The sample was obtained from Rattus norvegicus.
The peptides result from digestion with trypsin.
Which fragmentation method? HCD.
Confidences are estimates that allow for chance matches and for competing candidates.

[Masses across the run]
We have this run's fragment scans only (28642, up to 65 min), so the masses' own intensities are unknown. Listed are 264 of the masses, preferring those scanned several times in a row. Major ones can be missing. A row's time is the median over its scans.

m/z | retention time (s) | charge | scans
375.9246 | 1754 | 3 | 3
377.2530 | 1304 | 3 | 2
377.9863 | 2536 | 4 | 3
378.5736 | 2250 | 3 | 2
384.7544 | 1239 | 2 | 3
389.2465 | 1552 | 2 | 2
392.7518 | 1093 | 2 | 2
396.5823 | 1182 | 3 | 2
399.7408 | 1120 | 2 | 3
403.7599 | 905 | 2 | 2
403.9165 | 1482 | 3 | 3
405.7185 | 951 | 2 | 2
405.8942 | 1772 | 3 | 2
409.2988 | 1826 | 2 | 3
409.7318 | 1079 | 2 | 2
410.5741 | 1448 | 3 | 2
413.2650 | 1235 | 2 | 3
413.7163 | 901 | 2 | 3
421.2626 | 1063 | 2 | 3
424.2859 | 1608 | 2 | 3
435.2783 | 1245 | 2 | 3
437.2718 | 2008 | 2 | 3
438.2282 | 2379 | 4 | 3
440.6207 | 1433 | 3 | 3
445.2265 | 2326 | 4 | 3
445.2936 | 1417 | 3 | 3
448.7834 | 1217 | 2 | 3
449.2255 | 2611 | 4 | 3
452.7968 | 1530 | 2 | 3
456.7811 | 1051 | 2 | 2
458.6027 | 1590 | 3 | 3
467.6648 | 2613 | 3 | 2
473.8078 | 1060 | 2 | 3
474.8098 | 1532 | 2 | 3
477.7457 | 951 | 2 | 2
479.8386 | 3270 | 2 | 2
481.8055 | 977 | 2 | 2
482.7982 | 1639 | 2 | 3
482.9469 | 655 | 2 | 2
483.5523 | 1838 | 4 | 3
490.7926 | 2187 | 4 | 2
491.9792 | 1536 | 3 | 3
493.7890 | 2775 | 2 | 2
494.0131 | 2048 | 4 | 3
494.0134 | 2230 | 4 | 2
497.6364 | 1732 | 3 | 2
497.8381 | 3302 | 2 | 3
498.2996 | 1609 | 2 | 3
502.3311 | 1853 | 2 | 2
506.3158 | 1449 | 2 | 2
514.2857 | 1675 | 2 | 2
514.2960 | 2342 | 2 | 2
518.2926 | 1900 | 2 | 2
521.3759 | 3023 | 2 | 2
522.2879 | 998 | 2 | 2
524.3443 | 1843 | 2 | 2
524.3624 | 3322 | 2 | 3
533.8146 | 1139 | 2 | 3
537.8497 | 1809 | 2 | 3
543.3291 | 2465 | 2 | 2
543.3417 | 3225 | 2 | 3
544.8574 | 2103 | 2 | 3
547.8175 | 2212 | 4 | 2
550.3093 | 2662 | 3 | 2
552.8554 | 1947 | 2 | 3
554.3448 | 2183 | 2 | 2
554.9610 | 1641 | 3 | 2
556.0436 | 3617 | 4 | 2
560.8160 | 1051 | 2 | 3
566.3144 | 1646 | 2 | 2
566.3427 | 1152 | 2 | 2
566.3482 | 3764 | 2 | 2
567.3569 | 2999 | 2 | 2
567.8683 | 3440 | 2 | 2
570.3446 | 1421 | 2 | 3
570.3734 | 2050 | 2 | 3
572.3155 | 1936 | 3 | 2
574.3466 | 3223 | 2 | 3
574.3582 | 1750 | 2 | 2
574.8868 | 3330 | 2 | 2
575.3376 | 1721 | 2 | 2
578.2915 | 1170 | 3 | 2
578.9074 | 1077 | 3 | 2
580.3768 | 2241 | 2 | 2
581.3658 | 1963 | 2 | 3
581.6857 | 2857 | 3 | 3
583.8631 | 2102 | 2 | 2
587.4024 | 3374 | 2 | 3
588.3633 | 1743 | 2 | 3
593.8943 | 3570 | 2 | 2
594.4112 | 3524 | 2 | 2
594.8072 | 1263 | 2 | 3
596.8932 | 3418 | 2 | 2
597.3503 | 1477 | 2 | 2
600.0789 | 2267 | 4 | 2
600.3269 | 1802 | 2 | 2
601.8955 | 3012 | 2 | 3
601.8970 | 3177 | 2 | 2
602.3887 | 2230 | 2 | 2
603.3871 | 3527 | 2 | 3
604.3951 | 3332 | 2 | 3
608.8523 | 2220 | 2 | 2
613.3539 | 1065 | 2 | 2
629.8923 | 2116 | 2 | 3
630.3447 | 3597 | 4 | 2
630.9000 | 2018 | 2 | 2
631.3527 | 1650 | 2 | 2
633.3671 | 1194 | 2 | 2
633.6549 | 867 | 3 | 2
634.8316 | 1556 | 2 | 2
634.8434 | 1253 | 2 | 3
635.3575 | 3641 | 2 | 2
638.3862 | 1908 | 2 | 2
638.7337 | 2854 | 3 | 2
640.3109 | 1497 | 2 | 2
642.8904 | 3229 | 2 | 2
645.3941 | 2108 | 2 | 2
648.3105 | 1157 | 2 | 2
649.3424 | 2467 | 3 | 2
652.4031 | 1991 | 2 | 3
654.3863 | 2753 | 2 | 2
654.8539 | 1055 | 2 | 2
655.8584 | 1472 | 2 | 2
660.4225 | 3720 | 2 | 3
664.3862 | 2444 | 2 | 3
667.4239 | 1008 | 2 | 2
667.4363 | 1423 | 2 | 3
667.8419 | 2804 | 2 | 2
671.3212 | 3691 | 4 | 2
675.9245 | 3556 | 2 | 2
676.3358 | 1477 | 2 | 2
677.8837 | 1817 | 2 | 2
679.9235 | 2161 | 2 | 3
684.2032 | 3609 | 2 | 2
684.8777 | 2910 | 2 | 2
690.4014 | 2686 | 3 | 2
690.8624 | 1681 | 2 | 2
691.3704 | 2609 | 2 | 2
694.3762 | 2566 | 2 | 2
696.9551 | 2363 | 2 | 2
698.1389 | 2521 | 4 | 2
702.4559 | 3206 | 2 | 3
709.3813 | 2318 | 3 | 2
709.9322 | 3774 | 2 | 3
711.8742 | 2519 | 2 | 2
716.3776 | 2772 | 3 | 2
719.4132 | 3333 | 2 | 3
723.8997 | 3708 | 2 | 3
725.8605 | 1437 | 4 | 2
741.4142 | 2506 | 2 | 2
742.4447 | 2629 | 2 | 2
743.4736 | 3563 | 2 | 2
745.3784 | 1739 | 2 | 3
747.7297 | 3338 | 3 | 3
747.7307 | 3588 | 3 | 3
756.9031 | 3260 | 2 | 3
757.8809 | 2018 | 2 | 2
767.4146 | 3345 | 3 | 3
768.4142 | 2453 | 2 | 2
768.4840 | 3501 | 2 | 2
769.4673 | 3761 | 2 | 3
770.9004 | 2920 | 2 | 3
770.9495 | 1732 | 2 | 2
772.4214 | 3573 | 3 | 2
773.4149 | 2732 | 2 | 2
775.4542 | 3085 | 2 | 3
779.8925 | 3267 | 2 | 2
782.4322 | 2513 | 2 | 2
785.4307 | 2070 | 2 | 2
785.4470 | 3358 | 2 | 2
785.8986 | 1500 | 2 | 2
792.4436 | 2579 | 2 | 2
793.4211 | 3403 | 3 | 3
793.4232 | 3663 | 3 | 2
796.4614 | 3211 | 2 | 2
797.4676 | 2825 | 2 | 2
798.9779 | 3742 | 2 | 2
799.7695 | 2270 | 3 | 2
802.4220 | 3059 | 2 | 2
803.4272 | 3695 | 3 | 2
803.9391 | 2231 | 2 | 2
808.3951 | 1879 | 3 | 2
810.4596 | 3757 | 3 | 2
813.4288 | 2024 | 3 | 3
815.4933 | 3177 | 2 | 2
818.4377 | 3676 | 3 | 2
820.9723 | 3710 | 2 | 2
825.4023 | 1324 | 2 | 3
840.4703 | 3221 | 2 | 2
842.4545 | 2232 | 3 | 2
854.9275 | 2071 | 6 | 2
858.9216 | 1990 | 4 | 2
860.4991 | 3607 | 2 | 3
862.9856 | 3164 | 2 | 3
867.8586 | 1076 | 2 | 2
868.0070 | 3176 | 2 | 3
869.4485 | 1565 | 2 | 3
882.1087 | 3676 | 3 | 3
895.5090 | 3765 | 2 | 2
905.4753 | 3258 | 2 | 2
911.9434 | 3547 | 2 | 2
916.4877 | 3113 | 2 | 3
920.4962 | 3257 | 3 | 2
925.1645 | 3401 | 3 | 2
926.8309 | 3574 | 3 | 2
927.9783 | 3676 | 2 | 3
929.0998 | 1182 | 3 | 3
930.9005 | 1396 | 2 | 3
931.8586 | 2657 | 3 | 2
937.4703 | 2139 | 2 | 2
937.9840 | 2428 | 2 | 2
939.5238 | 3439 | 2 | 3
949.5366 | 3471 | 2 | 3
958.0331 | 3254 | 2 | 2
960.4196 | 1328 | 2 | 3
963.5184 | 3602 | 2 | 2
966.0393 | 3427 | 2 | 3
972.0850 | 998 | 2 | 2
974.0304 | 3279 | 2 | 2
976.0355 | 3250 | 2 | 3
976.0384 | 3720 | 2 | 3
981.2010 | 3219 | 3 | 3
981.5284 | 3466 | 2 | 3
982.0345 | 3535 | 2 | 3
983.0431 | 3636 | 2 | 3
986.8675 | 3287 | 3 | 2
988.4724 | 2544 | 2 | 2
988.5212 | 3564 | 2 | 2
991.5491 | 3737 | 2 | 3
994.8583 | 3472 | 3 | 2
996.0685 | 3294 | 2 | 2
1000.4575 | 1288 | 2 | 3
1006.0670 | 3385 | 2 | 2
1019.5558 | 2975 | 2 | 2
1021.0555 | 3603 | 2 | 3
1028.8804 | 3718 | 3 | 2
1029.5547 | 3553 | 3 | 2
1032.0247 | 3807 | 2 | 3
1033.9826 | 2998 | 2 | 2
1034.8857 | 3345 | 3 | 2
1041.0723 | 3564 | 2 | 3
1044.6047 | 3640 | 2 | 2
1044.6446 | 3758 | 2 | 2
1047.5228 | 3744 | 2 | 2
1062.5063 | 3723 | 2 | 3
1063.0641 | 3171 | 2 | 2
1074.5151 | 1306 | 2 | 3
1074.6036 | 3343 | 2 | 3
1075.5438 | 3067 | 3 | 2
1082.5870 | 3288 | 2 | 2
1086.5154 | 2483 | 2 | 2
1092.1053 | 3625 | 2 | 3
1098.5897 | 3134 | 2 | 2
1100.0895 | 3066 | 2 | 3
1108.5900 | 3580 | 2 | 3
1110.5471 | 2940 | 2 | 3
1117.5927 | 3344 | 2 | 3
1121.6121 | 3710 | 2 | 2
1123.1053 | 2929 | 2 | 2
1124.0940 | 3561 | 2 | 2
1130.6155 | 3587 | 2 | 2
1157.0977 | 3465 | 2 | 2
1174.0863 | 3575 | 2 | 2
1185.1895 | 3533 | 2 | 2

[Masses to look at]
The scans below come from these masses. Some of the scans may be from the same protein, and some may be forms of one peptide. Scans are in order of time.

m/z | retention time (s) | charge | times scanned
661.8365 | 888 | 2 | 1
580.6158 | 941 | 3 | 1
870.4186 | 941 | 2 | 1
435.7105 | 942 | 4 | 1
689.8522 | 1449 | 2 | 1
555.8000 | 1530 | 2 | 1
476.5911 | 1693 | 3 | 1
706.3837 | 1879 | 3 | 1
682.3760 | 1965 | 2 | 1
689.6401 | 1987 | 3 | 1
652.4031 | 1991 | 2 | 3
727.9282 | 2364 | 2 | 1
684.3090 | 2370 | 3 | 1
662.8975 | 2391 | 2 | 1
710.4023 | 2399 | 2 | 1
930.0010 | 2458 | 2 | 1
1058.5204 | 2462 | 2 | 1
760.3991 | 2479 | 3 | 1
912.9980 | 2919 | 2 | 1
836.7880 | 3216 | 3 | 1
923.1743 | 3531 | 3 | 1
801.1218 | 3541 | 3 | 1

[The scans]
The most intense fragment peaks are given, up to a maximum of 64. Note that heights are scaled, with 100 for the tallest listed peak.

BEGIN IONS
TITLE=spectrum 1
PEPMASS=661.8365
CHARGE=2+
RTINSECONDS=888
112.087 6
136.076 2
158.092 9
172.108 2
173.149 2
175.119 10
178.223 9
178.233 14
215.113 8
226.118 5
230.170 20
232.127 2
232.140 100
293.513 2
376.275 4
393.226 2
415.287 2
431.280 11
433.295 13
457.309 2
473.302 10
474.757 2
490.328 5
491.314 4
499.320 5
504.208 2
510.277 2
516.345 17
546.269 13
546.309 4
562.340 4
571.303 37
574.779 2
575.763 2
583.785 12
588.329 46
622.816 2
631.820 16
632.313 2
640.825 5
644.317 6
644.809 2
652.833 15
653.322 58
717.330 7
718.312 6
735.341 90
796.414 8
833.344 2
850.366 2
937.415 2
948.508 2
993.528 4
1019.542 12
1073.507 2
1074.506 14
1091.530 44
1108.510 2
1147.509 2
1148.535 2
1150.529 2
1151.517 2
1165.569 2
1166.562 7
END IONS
Best hit: [+229.1629]-SRDPQYDGR (95%)
From: Lipolysis-stimulated lipoprotein receptor (Lsr, Q9WU74)
Fragment annotation: 112.09 = Imm-R-NH3, 136.08 = Imm-Y, 158.09 = y1-NH3, 175.12 = y1, 215.11 = y2-NH3, 226.12 = internal PQ, 230.17 = tag ion, 232.14 = y2, 473.30 = b2, 504.21 = internal DPQY, 546.27 = b7++, 571.30 = b3-NH3, 574.78 = b8++, 588.33 = b3, 652.83 = p-H2O++, 653.32 = p-NH3++, 717.33 = y6-H2O, 718.31 = y6-NH3, 735.34 = y6, 796.41 = b5-NH3, 833.34 = y7-NH3, 850.37 = y7, 1074.51 = b7-NH3, 1091.53 = b7

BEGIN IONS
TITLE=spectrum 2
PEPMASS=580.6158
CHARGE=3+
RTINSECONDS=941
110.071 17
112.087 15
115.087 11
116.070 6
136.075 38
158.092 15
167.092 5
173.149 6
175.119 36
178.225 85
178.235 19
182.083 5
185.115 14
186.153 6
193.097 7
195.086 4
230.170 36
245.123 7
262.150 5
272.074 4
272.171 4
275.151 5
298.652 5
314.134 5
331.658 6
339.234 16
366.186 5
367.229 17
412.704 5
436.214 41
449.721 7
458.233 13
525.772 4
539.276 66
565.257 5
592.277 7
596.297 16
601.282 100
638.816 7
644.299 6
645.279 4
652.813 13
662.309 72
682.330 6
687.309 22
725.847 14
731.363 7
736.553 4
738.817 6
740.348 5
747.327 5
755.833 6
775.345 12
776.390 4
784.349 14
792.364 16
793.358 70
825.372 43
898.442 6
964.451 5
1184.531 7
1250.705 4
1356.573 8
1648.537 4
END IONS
Best hit: [+229.1629]-HGDGYRYPESSSR (99%)
From: ATP-dependent RNA helicase DDX42 (Ddx42, A0A8I5ZLP6)
Fragment annotation: 110.07 = Imm-H, 112.09 = Imm-R-NH3, 136.08 = Imm-Y, 158.09 = y1-NH3, 175.12 = y1, 230.17 = tag ion, 245.12 = y2-NH3, 262.15 = y2, 298.65 = b4++, 314.13 = internal PES, 331.66 = y6++, 339.23 = a1, 367.23 = b1, 436.21 = y4, 449.72 = b6-NH3++, 458.23 = b6++, 539.28 = b3, 565.26 = y5, 592.28 = y10-H2O++, 596.30 = b4, 601.28 = y10++, 644.30 = y6-H2O, 645.28 = y6-NH3, 652.81 = b9++, 662.31 = y6, 687.31 = y12++, 825.37 = y7, 898.44 = b6-NH3, 964.45 = y8-NH3, 1184.53 = y10-NH3, 1356.57 = y12-NH3

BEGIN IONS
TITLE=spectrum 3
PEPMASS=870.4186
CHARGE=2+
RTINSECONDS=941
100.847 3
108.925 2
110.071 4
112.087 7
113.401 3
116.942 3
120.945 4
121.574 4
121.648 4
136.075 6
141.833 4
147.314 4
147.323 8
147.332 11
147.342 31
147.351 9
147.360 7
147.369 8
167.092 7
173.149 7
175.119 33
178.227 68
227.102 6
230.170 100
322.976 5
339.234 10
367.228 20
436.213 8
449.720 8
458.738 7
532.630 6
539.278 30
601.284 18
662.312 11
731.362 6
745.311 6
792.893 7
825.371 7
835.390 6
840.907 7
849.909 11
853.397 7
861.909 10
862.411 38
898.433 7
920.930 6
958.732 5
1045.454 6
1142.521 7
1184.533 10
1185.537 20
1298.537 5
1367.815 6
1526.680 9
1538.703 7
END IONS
Same neutral mass as scan 2, in a different charge state and at about the same time. Shared peaks include scan 2's b1, b3, y1, y4, y6, y7 and y10++.
Best hit: [+229.1629]-HGDGYRYPESSSR (99%)
From: ATP-dependent RNA helicase DDX42 (Ddx42, A0A8I5ZLP6)
Fragment annotation: 110.07 = Imm-H, 112.09 = Imm-R-NH3, 136.08 = Imm-Y, 175.12 = y1, 230.17 = tag ion, 339.23 = a1, 367.23 = b1, 436.21 = y4, 449.72 = b6-NH3++, 539.28 = b3, 601.28 = y10++, 662.31 = y6, 825.37 = y7, 861.91 = p-NH3++, 898.43 = b6-NH3, 1184.53 = y10-NH3

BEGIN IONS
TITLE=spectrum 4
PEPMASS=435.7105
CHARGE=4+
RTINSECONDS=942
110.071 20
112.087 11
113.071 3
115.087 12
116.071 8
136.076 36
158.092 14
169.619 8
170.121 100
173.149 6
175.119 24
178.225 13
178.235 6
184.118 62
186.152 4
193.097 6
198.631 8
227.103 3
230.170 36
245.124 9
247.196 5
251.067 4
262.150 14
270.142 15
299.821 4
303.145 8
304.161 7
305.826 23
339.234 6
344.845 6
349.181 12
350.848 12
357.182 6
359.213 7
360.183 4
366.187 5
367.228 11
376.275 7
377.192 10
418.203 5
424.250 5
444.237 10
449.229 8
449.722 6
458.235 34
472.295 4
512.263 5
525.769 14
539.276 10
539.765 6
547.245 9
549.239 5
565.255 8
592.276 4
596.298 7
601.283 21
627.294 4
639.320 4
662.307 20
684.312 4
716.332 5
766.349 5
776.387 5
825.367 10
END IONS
Same neutral mass as scan 3, at another charge and at about the same time. The peaks in common include scan 3's b1, b3, y1, y6, y7 and y10++.
Best hit: [+229.1629]-HGDGYRYPESSSR (90%)
From: ATP-dependent RNA helicase DDX42 (Ddx42, A0A8I5ZLP6)
Fragment annotation: 110.07 = Imm-H, 112.09 = Imm-R-NH3, 136.08 = Imm-Y, 158.09 = y1-NH3, 175.12 = y1, 184.12 = b1++, 227.10 = internal PE, 230.17 = tag ion, 245.12 = y2-NH3, 262.15 = y2, 270.14 = b3++, 305.83 = b6+++, 339.23 = a1, 349.18 = y3, 360.18 = b7+++, 367.23 = b1, 377.19 = internal GYR, 418.20 = y4-H2O, 424.25 = b2, 449.23 = b6-H2O++, 449.72 = b6-NH3++, 458.24 = b6++, 539.28 = b3, 539.77 = b7++, 547.25 = y5-H2O, 565.26 = y5, 592.28 = y10-H2O++, 596.30 = b4, 601.28 = y10++, 662.31 = y6, 825.37 = y7

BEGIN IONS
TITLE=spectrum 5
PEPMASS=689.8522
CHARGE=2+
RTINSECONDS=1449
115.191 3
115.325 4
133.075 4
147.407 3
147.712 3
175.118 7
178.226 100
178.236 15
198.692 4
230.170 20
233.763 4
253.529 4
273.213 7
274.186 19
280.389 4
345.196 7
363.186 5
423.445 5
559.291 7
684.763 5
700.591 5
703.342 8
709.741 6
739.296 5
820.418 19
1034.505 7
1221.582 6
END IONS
Best hit: [+229.1629]-DVDGSVSSEVR (99%)
From: Lipolysis-stimulated lipoprotein receptor (Lsr, Q9WU74)
Fragment annotation: 175.12 = y1, 230.17 = tag ion, 274.19 = y2, 345.20 = b1, 559.29 = b3, 703.34 = b5, 820.42 = y8, 1034.51 = y10

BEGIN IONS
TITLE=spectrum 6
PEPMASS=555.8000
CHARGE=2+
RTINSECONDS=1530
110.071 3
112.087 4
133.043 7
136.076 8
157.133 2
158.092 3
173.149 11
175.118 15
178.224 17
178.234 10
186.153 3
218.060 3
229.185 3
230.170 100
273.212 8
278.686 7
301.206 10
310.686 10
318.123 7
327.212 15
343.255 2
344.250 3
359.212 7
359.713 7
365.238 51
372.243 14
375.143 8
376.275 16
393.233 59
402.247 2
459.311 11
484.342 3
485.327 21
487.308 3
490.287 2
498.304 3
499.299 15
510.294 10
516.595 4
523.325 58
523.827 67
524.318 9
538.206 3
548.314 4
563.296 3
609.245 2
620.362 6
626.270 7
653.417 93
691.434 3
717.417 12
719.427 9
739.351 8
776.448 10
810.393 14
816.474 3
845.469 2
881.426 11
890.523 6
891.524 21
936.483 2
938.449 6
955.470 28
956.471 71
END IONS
Best hit: [+229.1629]-AAIAYGC[+57.0215]R (99%)
From: Radial spoke head 14 homolog (Rsph14, A0A0G2K0V7)
Fragment annotation: 112.09 = Imm-R-NH3, 133.04 = Imm-C(cam), 136.08 = Imm-Y, 158.09 = y1-NH3, 175.12 = y1, 230.17 = tag ion, 273.21 = a1, 301.21 = b1, 318.12 = y2-NH3, 344.25 = a2, 372.24 = b2, 375.14 = y3-NH3, 485.33 = b3, 538.21 = y4-NH3, 609.25 = y5-NH3, 626.27 = y5, 691.43 = a5, 719.43 = b5, 739.35 = y6, 776.45 = b6, 810.39 = y7, 936.48 = b7

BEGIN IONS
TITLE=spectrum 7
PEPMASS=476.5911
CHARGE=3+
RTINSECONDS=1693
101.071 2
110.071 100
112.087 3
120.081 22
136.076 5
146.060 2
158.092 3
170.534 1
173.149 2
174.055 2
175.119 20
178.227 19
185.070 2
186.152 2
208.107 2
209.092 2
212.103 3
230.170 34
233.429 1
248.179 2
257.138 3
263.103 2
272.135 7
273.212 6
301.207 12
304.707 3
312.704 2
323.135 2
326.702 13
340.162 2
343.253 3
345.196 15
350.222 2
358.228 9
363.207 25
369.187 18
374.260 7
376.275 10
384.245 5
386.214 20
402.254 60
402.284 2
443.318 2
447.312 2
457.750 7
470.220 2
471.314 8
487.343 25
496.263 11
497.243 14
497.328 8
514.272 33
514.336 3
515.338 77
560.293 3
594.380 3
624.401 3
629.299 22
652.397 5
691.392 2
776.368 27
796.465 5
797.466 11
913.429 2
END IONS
Best hit: [+229.1629]-ATLHFDQPNR (99%)
From: RAB11-binding protein RELCH (Relch, A0A8I5ZRA1)
Fragment annotation: 101.07 = Imm-Q, 110.07 = Imm-H, 112.09 = Imm-R-NH3, 120.08 = Imm-F, 158.09 = y1-NH3, 175.12 = y1, 212.10 = internal PN, 230.17 = tag ion, 263.10 = internal FD, 272.14 = y2-NH3, 273.21 = a1, 301.21 = b1, 326.70 = b4++, 340.16 = internal QPN, 369.19 = y3-NH3, 374.26 = a2, 384.25 = b2-H2O, 386.21 = y3, 402.25 = b2, 457.75 = b6++, 487.34 = a3, 496.26 = y4-H2O, 497.24 = y4-NH3, 497.33 = b3-H2O, 514.27 = y4, 515.34 = b3, 624.40 = a4, 629.30 = y5, 652.40 = b4, 776.37 = y6, 913.43 = y7

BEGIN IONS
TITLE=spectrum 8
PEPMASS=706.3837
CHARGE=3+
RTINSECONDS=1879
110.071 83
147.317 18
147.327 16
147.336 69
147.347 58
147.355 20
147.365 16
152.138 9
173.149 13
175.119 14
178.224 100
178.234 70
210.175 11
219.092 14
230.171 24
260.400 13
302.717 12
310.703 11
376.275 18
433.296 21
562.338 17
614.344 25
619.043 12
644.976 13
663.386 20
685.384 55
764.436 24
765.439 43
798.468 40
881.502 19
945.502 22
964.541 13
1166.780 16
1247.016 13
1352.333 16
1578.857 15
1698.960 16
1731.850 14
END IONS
Best hit: [+229.1629]-ANAAGALM[+15.9949]HATVTTEGK[+229.1629] (99%)
From: Radial spoke head 14 homolog (Rsph14, A0A0G2K0V7)
Fragment annotation: 110.07 = Imm-H, 230.17 = tag ion, 376.28 = y1, 433.30 = y2, 562.34 = y3, 614.34 = b5, 663.39 = y4, 685.38 = b6, 764.44 = y5, 798.47 = b7, 881.50 = b8-CH4SO, 945.50 = b8, 964.54 = y7

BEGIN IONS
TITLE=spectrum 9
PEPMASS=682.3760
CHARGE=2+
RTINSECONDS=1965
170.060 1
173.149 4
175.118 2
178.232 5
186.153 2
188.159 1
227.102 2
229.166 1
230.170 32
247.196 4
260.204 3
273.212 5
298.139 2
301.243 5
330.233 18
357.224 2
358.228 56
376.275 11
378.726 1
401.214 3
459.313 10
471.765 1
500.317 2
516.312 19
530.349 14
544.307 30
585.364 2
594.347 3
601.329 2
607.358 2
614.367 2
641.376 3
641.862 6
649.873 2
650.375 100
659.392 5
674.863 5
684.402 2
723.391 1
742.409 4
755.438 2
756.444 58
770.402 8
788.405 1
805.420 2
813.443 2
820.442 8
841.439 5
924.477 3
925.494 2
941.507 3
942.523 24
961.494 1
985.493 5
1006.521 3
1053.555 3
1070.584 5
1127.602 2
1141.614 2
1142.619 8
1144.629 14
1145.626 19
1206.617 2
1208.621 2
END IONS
Best hit: [+229.1629]-QWPEAM[+15.9949]K[+229.1629] (99%)
From: Angiotensin-converting enzyme (Ace, P47820)
Fragment annotation: 230.17 = tag ion, 298.14 = internal PEA, 330.23 = a1, 358.23 = b1, 376.28 = y1, 459.31 = y2-CH4SO, 516.31 = a2, 530.35 = y3-CH4SO, 544.31 = b2, 594.35 = y3, 650.38 = p-CH4SO++, 659.39 = y4-CH4SO, 723.39 = y4, 742.41 = a4, 756.44 = y5-CH4SO, 770.40 = b4, 813.44 = a5, 820.44 = y5, 841.44 = b5, 924.48 = b6-CH4SO, 942.52 = y6-CH4SO, 1006.52 = y6

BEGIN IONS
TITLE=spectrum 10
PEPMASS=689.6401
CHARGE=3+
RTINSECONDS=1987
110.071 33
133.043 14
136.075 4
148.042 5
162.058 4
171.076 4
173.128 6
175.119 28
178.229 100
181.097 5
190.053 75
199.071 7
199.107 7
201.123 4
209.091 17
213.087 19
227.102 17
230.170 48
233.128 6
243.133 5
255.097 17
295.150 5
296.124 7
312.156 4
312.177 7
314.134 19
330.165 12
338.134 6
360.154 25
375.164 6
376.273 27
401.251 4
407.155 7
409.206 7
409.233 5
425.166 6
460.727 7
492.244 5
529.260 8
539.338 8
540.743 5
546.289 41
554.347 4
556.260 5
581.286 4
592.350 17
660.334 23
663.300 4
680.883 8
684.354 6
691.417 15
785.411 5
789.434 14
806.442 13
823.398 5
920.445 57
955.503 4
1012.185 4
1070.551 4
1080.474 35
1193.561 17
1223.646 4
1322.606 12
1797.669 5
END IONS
Best hit: [+42.0106]-M[+15.9949]EPESIEIC[+57.0215]PYNPHHR (99%)
From: RCG32409 (Gtsf1l, A6JX15)
Fragment annotation: 110.07 = Imm-H, 133.04 = Imm-C(cam), 136.08 = Imm-Y, 162.06 = a1, 173.13 = internal SI-CO, 175.12 = y1, 190.05 = b1, 199.11 = internal EP-CO, 201.12 = internal SI, 209.09 = internal EP-H2O, 227.10 = internal EP, 243.13 = internal IE, 255.10 = b2-CH4SO, 295.15 = y2-NH3, 296.12 = internal PES-H2O, 312.16 = internal ESI-H2O, 312.18 = y2, 314.13 = internal PES, 330.17 = internal ESI, 375.16 = internal PYN, 460.73 = y7++, 529.26 = y4-NH3, 540.74 = y8++, 546.29 = y4, 556.26 = internal PESIE, 660.33 = y5, 823.40 = y6, 920.45 = y7, 1080.47 = y8, 1193.56 = y9, 1322.61 = y10

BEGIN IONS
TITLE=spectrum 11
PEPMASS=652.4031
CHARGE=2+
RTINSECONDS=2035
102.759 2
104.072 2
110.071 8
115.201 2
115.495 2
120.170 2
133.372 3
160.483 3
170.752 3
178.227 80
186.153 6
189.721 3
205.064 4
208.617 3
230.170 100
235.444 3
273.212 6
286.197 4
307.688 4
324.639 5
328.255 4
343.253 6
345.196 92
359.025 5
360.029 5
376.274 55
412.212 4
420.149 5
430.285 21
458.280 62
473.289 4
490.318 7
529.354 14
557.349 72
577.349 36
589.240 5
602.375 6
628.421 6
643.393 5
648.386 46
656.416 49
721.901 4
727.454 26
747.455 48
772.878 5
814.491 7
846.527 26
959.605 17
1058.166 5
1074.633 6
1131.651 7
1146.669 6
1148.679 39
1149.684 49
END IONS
Best hit: [+229.1629]-DIVVASNK[+229.1629] (99%)
From: WD repeat domain 62 (Wdr62, F1M5K2)
Fragment annotation: 230.17 = tag ion, 345.20 = b1, 376.27 = y1, 430.29 = a2, 458.28 = b2, 473.29 = y2-NH3, 490.32 = y2, 529.35 = a3, 557.35 = b3, 577.35 = y3, 628.42 = a4, 643.39 = p-H2O++, 648.39 = y4, 656.42 = b4, 727.45 = b5, 747.46 = y5, 814.49 = b6, 846.53 = y6, 959.61 = y7

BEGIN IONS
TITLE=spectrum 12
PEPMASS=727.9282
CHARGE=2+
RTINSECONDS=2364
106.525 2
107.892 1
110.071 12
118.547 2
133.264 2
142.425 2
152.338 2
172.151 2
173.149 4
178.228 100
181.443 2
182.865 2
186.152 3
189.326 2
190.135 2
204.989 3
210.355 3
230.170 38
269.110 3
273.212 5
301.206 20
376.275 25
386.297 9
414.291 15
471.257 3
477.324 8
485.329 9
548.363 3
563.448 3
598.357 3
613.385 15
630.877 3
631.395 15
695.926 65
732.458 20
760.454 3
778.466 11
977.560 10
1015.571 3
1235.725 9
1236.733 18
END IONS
Best hit: [+229.1629]-AIAQFM[+15.9949]ATK[+229.1629] (99%)
From: Clusterin-associated protein 1 (Cluap1, Q6AYJ5)
Fragment annotation: 230.17 = tag ion, 273.21 = a1, 301.21 = b1, 376.28 = y1, 386.30 = a2, 414.29 = b2, 477.32 = y2, 485.33 = b3, 548.36 = y3, 613.39 = b4, 631.40 = y4-CH4SO, 695.93 = p-CH4SO++, 732.46 = a5, 760.45 = b5, 778.47 = y5-CH4SO, 977.56 = y7-CH4SO, 1015.57 = b8-CH4SO

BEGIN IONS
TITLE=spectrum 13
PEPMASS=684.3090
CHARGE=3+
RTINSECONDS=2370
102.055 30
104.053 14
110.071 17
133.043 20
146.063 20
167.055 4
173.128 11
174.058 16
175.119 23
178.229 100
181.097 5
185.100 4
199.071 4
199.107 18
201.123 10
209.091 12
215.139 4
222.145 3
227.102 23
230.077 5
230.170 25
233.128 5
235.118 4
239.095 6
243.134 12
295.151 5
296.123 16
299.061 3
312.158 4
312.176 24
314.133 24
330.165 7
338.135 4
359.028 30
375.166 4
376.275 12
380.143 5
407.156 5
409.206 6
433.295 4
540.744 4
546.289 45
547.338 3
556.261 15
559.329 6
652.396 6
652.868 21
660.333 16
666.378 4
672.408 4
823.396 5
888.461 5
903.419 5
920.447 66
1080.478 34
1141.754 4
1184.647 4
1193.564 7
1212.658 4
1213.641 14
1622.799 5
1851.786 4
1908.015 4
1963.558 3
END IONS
Compared with scan 10, the neutral mass is about 15.99 Da lighter. Recurring here: that scan's y2, y4, y5, y6, y7, y8, y8++ and y9. Shifted by that mass: that scan's b1 to 174.06.
Best hit: [+42.0106]-MEPESIEIC[+57.0215]PYNPHHR (99%)
From: RCG32409 (Gtsf1l, A6JX15)
Fragment annotation: 102.06 = Imm-E, 104.05 = Imm-M, 110.07 = Imm-H, 133.04 = Imm-C(cam), 146.06 = a1, 174.06 = b1, 175.12 = y1, 295.15 = y2-NH3, 296.12 = internal PES-H2O, 312.18 = y2, 314.13 = internal PES, 330.17 = internal ESI, 375.17 = internal PYN, 540.74 = y8++, 546.29 = y4, 556.26 = internal PESIE, 660.33 = y5, 823.40 = y6, 903.42 = y7-NH3, 920.45 = y7, 1080.48 = y8, 1193.56 = y9

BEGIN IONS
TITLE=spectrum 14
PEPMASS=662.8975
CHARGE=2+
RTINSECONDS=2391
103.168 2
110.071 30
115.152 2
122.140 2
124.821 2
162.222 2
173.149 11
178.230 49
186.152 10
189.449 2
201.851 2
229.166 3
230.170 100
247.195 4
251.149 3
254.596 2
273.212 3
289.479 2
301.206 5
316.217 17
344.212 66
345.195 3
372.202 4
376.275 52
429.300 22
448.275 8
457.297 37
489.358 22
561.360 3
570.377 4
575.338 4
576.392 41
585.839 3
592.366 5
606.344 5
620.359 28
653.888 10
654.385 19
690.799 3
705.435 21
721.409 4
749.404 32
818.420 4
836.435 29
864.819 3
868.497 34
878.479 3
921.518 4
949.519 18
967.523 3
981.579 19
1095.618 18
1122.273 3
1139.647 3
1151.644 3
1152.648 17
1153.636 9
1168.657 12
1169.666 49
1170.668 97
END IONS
Best hit: [+229.1629]-NLYESIK[+229.1629] (99%)
From: Cytohesin-1 (Cyth1, P97694) (or a close relative)
Fragment annotation: 230.17 = tag ion, 316.22 = a1, 344.21 = b1, 376.28 = y1, 429.30 = a2, 457.30 = b2, 489.36 = y2, 576.39 = y3, 592.37 = a3, 620.36 = b3, 653.89 = p-H2O++, 654.39 = p-NH3++, 705.44 = y4, 721.41 = a4, 749.40 = b4, 818.42 = b5-H2O, 836.44 = b5, 868.50 = y5, 921.52 = a6, 949.52 = b6, 981.58 = y6

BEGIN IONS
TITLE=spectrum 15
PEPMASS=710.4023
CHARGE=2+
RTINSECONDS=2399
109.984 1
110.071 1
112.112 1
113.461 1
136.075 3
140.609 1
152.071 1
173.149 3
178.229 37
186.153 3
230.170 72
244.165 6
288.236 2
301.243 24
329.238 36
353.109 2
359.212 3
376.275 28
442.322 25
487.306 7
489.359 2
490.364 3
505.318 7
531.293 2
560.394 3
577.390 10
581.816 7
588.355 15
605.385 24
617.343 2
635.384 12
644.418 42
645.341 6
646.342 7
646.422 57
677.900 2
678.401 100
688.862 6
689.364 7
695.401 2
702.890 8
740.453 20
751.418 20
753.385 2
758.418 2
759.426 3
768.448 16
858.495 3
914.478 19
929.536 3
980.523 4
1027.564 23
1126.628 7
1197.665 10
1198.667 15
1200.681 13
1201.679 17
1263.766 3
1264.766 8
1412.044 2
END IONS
Best hit: [+229.1629]-VLYYM[+15.9949]EK[+229.1629] (99%)
From: Lipolysis-stimulated lipoprotein receptor (Lsr, Q9WU74)
Fragment annotation: 136.08 = Imm-Y, 230.17 = tag ion, 301.24 = a1, 329.24 = b1, 376.28 = y1, 442.32 = b2, 487.31 = y2-H2O, 505.32 = y2, 577.39 = a3, 588.36 = y3-CH4SO, 605.39 = b3, 678.40 = p-CH4SO++, 740.45 = a4, 751.42 = y4-CH4SO, 768.45 = b4, 914.48 = y5-CH4SO, 980.52 = b6-CH4SO, 1027.56 = y6-CH4SO

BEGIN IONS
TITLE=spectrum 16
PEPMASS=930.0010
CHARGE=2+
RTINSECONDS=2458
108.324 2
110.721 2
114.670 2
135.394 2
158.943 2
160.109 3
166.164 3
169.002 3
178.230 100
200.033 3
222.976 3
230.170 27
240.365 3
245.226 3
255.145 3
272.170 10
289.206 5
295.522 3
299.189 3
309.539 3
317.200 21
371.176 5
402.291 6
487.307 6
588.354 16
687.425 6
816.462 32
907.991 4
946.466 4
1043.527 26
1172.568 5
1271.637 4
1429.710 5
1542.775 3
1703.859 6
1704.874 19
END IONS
Best hit: [+229.1629]-SLGTVEPIC[+57.0215]SVNTPR (99%)
From: Tyrosine-protein phosphatase non-receptor type 7 (Ptpn7, P49445)
Fragment annotation: 230.17 = tag ion, 255.15 = y2-NH3, 272.17 = y2, 289.21 = a1, 317.20 = b1, 371.18 = internal PIC[+57.0215], 402.29 = a2, 487.31 = b3, 588.35 = b4, 687.43 = b5, 816.46 = b6, 946.47 = y8, 1043.53 = y9, 1172.57 = y10, 1271.64 = y11, 1429.71 = y13, 1542.78 = y14

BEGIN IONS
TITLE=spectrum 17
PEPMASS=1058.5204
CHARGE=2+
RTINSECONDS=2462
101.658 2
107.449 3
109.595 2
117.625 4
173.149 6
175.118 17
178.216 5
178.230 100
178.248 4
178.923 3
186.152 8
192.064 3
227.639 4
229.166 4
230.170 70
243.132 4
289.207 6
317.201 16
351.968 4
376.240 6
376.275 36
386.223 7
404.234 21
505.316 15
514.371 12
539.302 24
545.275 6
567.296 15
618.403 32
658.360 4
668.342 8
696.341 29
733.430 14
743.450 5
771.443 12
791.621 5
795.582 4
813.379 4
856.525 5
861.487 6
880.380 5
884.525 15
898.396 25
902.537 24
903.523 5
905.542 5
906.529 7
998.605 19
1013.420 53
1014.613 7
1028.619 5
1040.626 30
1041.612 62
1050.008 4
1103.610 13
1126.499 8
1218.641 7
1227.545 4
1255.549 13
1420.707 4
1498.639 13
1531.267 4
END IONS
Best hit: [+229.1629]-SSYESDDLEQDLEK[+229.1629] (99%)
From: Angiotensin-converting enzyme (Ace, P47820)
Fragment annotation: 230.17 = tag ion, 243.13 = internal LE, 289.21 = a1, 317.20 = b1, 376.24 = a2, 376.28 = y1, 386.22 = b2-H2O, 404.23 = b2, 505.32 = y2, 539.30 = a3, 567.30 = b3, 618.40 = y3, 668.34 = a4, 696.34 = b4, 733.43 = y4, 861.49 = y5, 880.38 = b6-H2O, 898.40 = b6, 1013.42 = b7, 1050.01 = p-NH3++, 1103.61 = y7, 1126.50 = b8, 1218.64 = y8, 1255.55 = b9, 1420.71 = y10, 1498.64 = b11

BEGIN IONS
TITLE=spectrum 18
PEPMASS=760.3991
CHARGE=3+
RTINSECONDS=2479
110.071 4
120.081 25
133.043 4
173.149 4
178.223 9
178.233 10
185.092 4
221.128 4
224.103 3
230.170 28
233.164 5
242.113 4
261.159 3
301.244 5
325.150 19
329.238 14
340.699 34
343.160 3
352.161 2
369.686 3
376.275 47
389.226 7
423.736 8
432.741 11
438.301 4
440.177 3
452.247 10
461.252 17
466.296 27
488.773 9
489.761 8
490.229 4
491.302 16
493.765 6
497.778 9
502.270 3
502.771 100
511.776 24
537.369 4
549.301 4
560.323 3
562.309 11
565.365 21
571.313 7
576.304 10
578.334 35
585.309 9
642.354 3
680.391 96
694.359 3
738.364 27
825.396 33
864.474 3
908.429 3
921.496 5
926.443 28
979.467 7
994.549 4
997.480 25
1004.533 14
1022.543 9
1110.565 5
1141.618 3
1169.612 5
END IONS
Best hit: [+229.1629]-VHVDPSGTFLATSC[+57.0215]SDK[+229.1629] (99%)
From: WD repeat domain 62 (Wdr62, F1M5K2)
Fragment annotation: 110.07 = Imm-H, 120.08 = Imm-F, 133.04 = Imm-C(cam), 185.09 = internal PS, 224.10 = internal PSG-H2O, 230.17 = tag ion, 233.16 = internal FL-CO, 242.11 = internal PSG, 261.16 = internal FL, 301.24 = a1, 329.24 = b1, 340.70 = b4++, 343.16 = internal PSGT, 352.16 = internal HVD, 369.69 = y4++, 376.28 = y1, 389.23 = b5++, 423.74 = b6-H2O++, 432.74 = b6++, 438.30 = a2, 452.25 = b7-H2O++, 461.25 = b7++, 466.30 = b2, 490.23 = internal PSGTF, 491.30 = y2, 502.77 = b8-H2O++, 511.78 = b8++, 537.37 = a3, 560.32 = y3-H2O, 565.37 = b3, 576.30 = b9-H2O++, 578.33 = y3, 585.31 = b9++, 680.39 = b4, 738.36 = y4, 825.40 = y5, 864.47 = b6, 908.43 = y6-H2O, 921.50 = b7, 926.44 = y6, 979.47 = y7-H2O, 994.55 = a8, 997.48 = y7, 1004.53 = b8-H2O, 1022.54 = b8, 1110.57 = y8, 1141.62 = a9, 1169.61 = b9

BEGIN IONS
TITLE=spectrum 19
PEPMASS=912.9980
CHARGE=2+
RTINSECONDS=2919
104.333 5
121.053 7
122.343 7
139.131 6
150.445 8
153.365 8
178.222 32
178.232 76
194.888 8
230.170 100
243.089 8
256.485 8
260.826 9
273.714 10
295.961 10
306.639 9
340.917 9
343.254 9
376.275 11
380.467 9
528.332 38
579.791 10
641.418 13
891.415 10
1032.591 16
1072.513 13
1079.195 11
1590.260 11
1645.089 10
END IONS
Best hit: [+229.1629]-LGQLIYDQC[+57.0215]EK[+229.1629] (99%)
From: Mixed lineage kinase domain-like protein (Mlkl, A6IZ87)
Fragment annotation: 230.17 = tag ion, 343.25 = b1, 376.28 = y1, 528.33 = b3, 641.42 = b4, 891.42 = y5-NH3, 1032.59 = b7

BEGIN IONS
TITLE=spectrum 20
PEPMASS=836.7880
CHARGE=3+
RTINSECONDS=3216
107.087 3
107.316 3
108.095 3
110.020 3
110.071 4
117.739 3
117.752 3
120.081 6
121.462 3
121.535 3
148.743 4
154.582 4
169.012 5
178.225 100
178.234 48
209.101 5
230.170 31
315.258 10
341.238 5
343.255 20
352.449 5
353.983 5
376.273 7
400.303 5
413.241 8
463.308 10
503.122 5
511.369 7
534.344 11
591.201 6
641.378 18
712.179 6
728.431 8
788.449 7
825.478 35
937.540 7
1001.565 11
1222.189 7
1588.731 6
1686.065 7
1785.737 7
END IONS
Best hit: [+229.1629]-IPSNFVNPEDLDIPGHASK[+229.1629] (99%)
From: Tyrosine-protein phosphatase non-receptor type 7 (Ptpn7, P49445)
Fragment annotation: 110.07 = Imm-H, 120.08 = Imm-F, 230.17 = tag ion, 315.26 = a1, 343.26 = b1, 376.27 = y1, 413.24 = y6++, 463.31 = y2, 534.34 = y3, 641.38 = b4, 728.43 = y5, 788.45 = b5, 825.48 = y6, 1001.57 = b7

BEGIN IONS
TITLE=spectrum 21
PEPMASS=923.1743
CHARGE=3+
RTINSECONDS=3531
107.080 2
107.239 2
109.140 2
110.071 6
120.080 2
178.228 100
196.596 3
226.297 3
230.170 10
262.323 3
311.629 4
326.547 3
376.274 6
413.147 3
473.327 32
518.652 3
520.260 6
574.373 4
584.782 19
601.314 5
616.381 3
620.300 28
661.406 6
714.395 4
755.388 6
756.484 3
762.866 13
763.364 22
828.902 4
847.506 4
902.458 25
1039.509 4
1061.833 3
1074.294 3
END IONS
Best hit: [+229.1629]-EGANPGFHEAIGDVLALSVSTPK[+229.1629] (99%)
From: Angiotensin-converting enzyme (Ace, P47820)
Fragment annotation: 110.07 = Imm-H, 120.08 = Imm-F, 230.17 = tag ion, 376.27 = y1, 473.33 = y2, 520.26 = b8++, 574.37 = y3, 584.78 = b9++, 601.31 = b4, 620.30 = b10++, 661.41 = y4, 755.39 = b6, 762.87 = b13++, 763.36 = b13++ M+1, 847.51 = y6, 902.46 = b7, 1039.51 = b8

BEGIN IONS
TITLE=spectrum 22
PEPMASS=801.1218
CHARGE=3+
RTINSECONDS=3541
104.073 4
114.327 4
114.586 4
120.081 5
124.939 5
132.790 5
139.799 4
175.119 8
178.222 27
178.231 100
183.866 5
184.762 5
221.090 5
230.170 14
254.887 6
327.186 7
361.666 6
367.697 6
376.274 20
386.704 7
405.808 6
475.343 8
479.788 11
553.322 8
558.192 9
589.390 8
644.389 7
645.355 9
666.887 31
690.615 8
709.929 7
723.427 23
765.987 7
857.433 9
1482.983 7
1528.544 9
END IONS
Best hit: [+229.1629]-AGK[+229.1629]NEFLNLVPDIEEVR (90%)
From: 6-phosphogluconate dehydrogenase, decarboxylating (Q7TP11)
Fragment annotation: 120.08 = Imm-F, 175.12 = y1, 230.17 = tag ion, 479.79 = b5++, 553.32 = b6++, 645.36 = y5, 666.89 = b8++, 723.43 = b9++, 857.43 = y7

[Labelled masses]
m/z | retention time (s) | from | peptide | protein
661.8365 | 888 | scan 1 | [+229.1629]-SRDPQYDGR | Lsr
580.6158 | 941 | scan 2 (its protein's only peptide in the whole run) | [+229.1629]-HGDGYRYPESSSR | Ddx42 (rests on one peptide)
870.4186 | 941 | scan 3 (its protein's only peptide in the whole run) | [+229.1629]-HGDGYRYPESSSR | Ddx42 (rests on one peptide)
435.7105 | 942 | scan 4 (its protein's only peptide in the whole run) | [+229.1629]-HGDGYRYPESSSR | Ddx42 (rests on one peptide)
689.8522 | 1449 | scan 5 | [+229.1629]-DVDGSVSSEVR | Lsr
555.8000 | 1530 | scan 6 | [+229.1629]-AAIAYGC[+57.0215]R | Rsph14
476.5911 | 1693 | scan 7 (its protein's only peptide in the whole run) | [+229.1629]-ATLHFDQPNR | Relch (rests on one peptide)
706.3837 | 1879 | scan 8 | [+229.1629]-ANAAGALM[+15.9949]HATVTTEGK[+229.1629] | Rsph14
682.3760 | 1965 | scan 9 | [+229.1629]-QWPEAM[+15.9949]K[+229.1629] | Ace
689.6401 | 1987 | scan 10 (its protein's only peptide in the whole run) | [+42.0106]-M[+15.9949]EPESIEIC[+57.0215]PYNPHHR | Gtsf1l (rests on one peptide)
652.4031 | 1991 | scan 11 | [+229.1629]-DIVVASNK[+229.1629] | Wdr62
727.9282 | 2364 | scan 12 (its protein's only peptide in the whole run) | [+229.1629]-AIAQFM[+15.9949]ATK[+229.1629] | Cluap1 (rests on one peptide)
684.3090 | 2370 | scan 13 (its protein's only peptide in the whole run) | [+42.0106]-MEPESIEIC[+57.0215]PYNPHHR | Gtsf1l (rests on one peptide)
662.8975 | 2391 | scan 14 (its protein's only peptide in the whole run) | [+229.1629]-NLYESIK[+229.1629] | Cyth1 (or a close relative) (rests on one peptide)
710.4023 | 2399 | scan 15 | [+229.1629]-VLYYM[+15.9949]EK[+229.1629] | Lsr
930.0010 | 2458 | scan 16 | [+229.1629]-SLGTVEPIC[+57.0215]SVNTPR | Ptpn7
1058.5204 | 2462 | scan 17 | [+229.1629]-SSYESDDLEQDLEK[+229.1629] | Ace
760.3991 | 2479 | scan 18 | [+229.1629]-VHVDPSGTFLATSC[+57.0215]SDK[+229.1629] | Wdr62
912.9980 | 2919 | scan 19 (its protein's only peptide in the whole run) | [+229.1629]-LGQLIYDQC[+57.0215]EK[+229.1629] | Mlkl (rests on one peptide)
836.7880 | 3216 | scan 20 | [+229.1629]-IPSNFVNPEDLDIPGHASK[+229.1629] | Ptpn7
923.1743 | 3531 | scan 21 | [+229.1629]-EGANPGFHEAIGDVLALSVSTPK[+229.1629] | Ace
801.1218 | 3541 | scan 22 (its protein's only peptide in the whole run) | [+229.1629]-AGK[+229.1629]NEFLNLVPDIEEVR | 6-phosphogluconate dehydrogenase, decarboxylating (Q7TP11) (rests on one peptide)

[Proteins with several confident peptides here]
- Scans 1, 5 and 15: 3 peptides of Lipolysis-stimulated lipoprotein receptor (Lsr, Q9WU74). These scans cover residues 321-331, 347-353 and 523-531 of its 593 residues.
- Scans 6 and 8: 2 peptides of Radial spoke head 14 homolog (Rsph14, A0A0G2K0V7). These scans cover residues 141-148 and 369-385 of its 463 residues.
- Scans 9, 17 and 21: 3 peptides of Angiotensin-converting enzyme (Ace, P47820). These scans cover residues 833-846, 1014-1036 and 1184-1190 of its 1313 residues.
- Scans 11 and 18: 2 peptides of WD repeat domain 62 (Wdr62, F1M5K2). These scans cover residues 190-197 and 680-696 of its 1551 residues.
- Scans 16 and 20: 2 peptides of Tyrosine-protein phosphatase non-receptor type 7 (Ptpn7, P49445). These scans cover residues 54-68 and 104-122 of its 359 residues.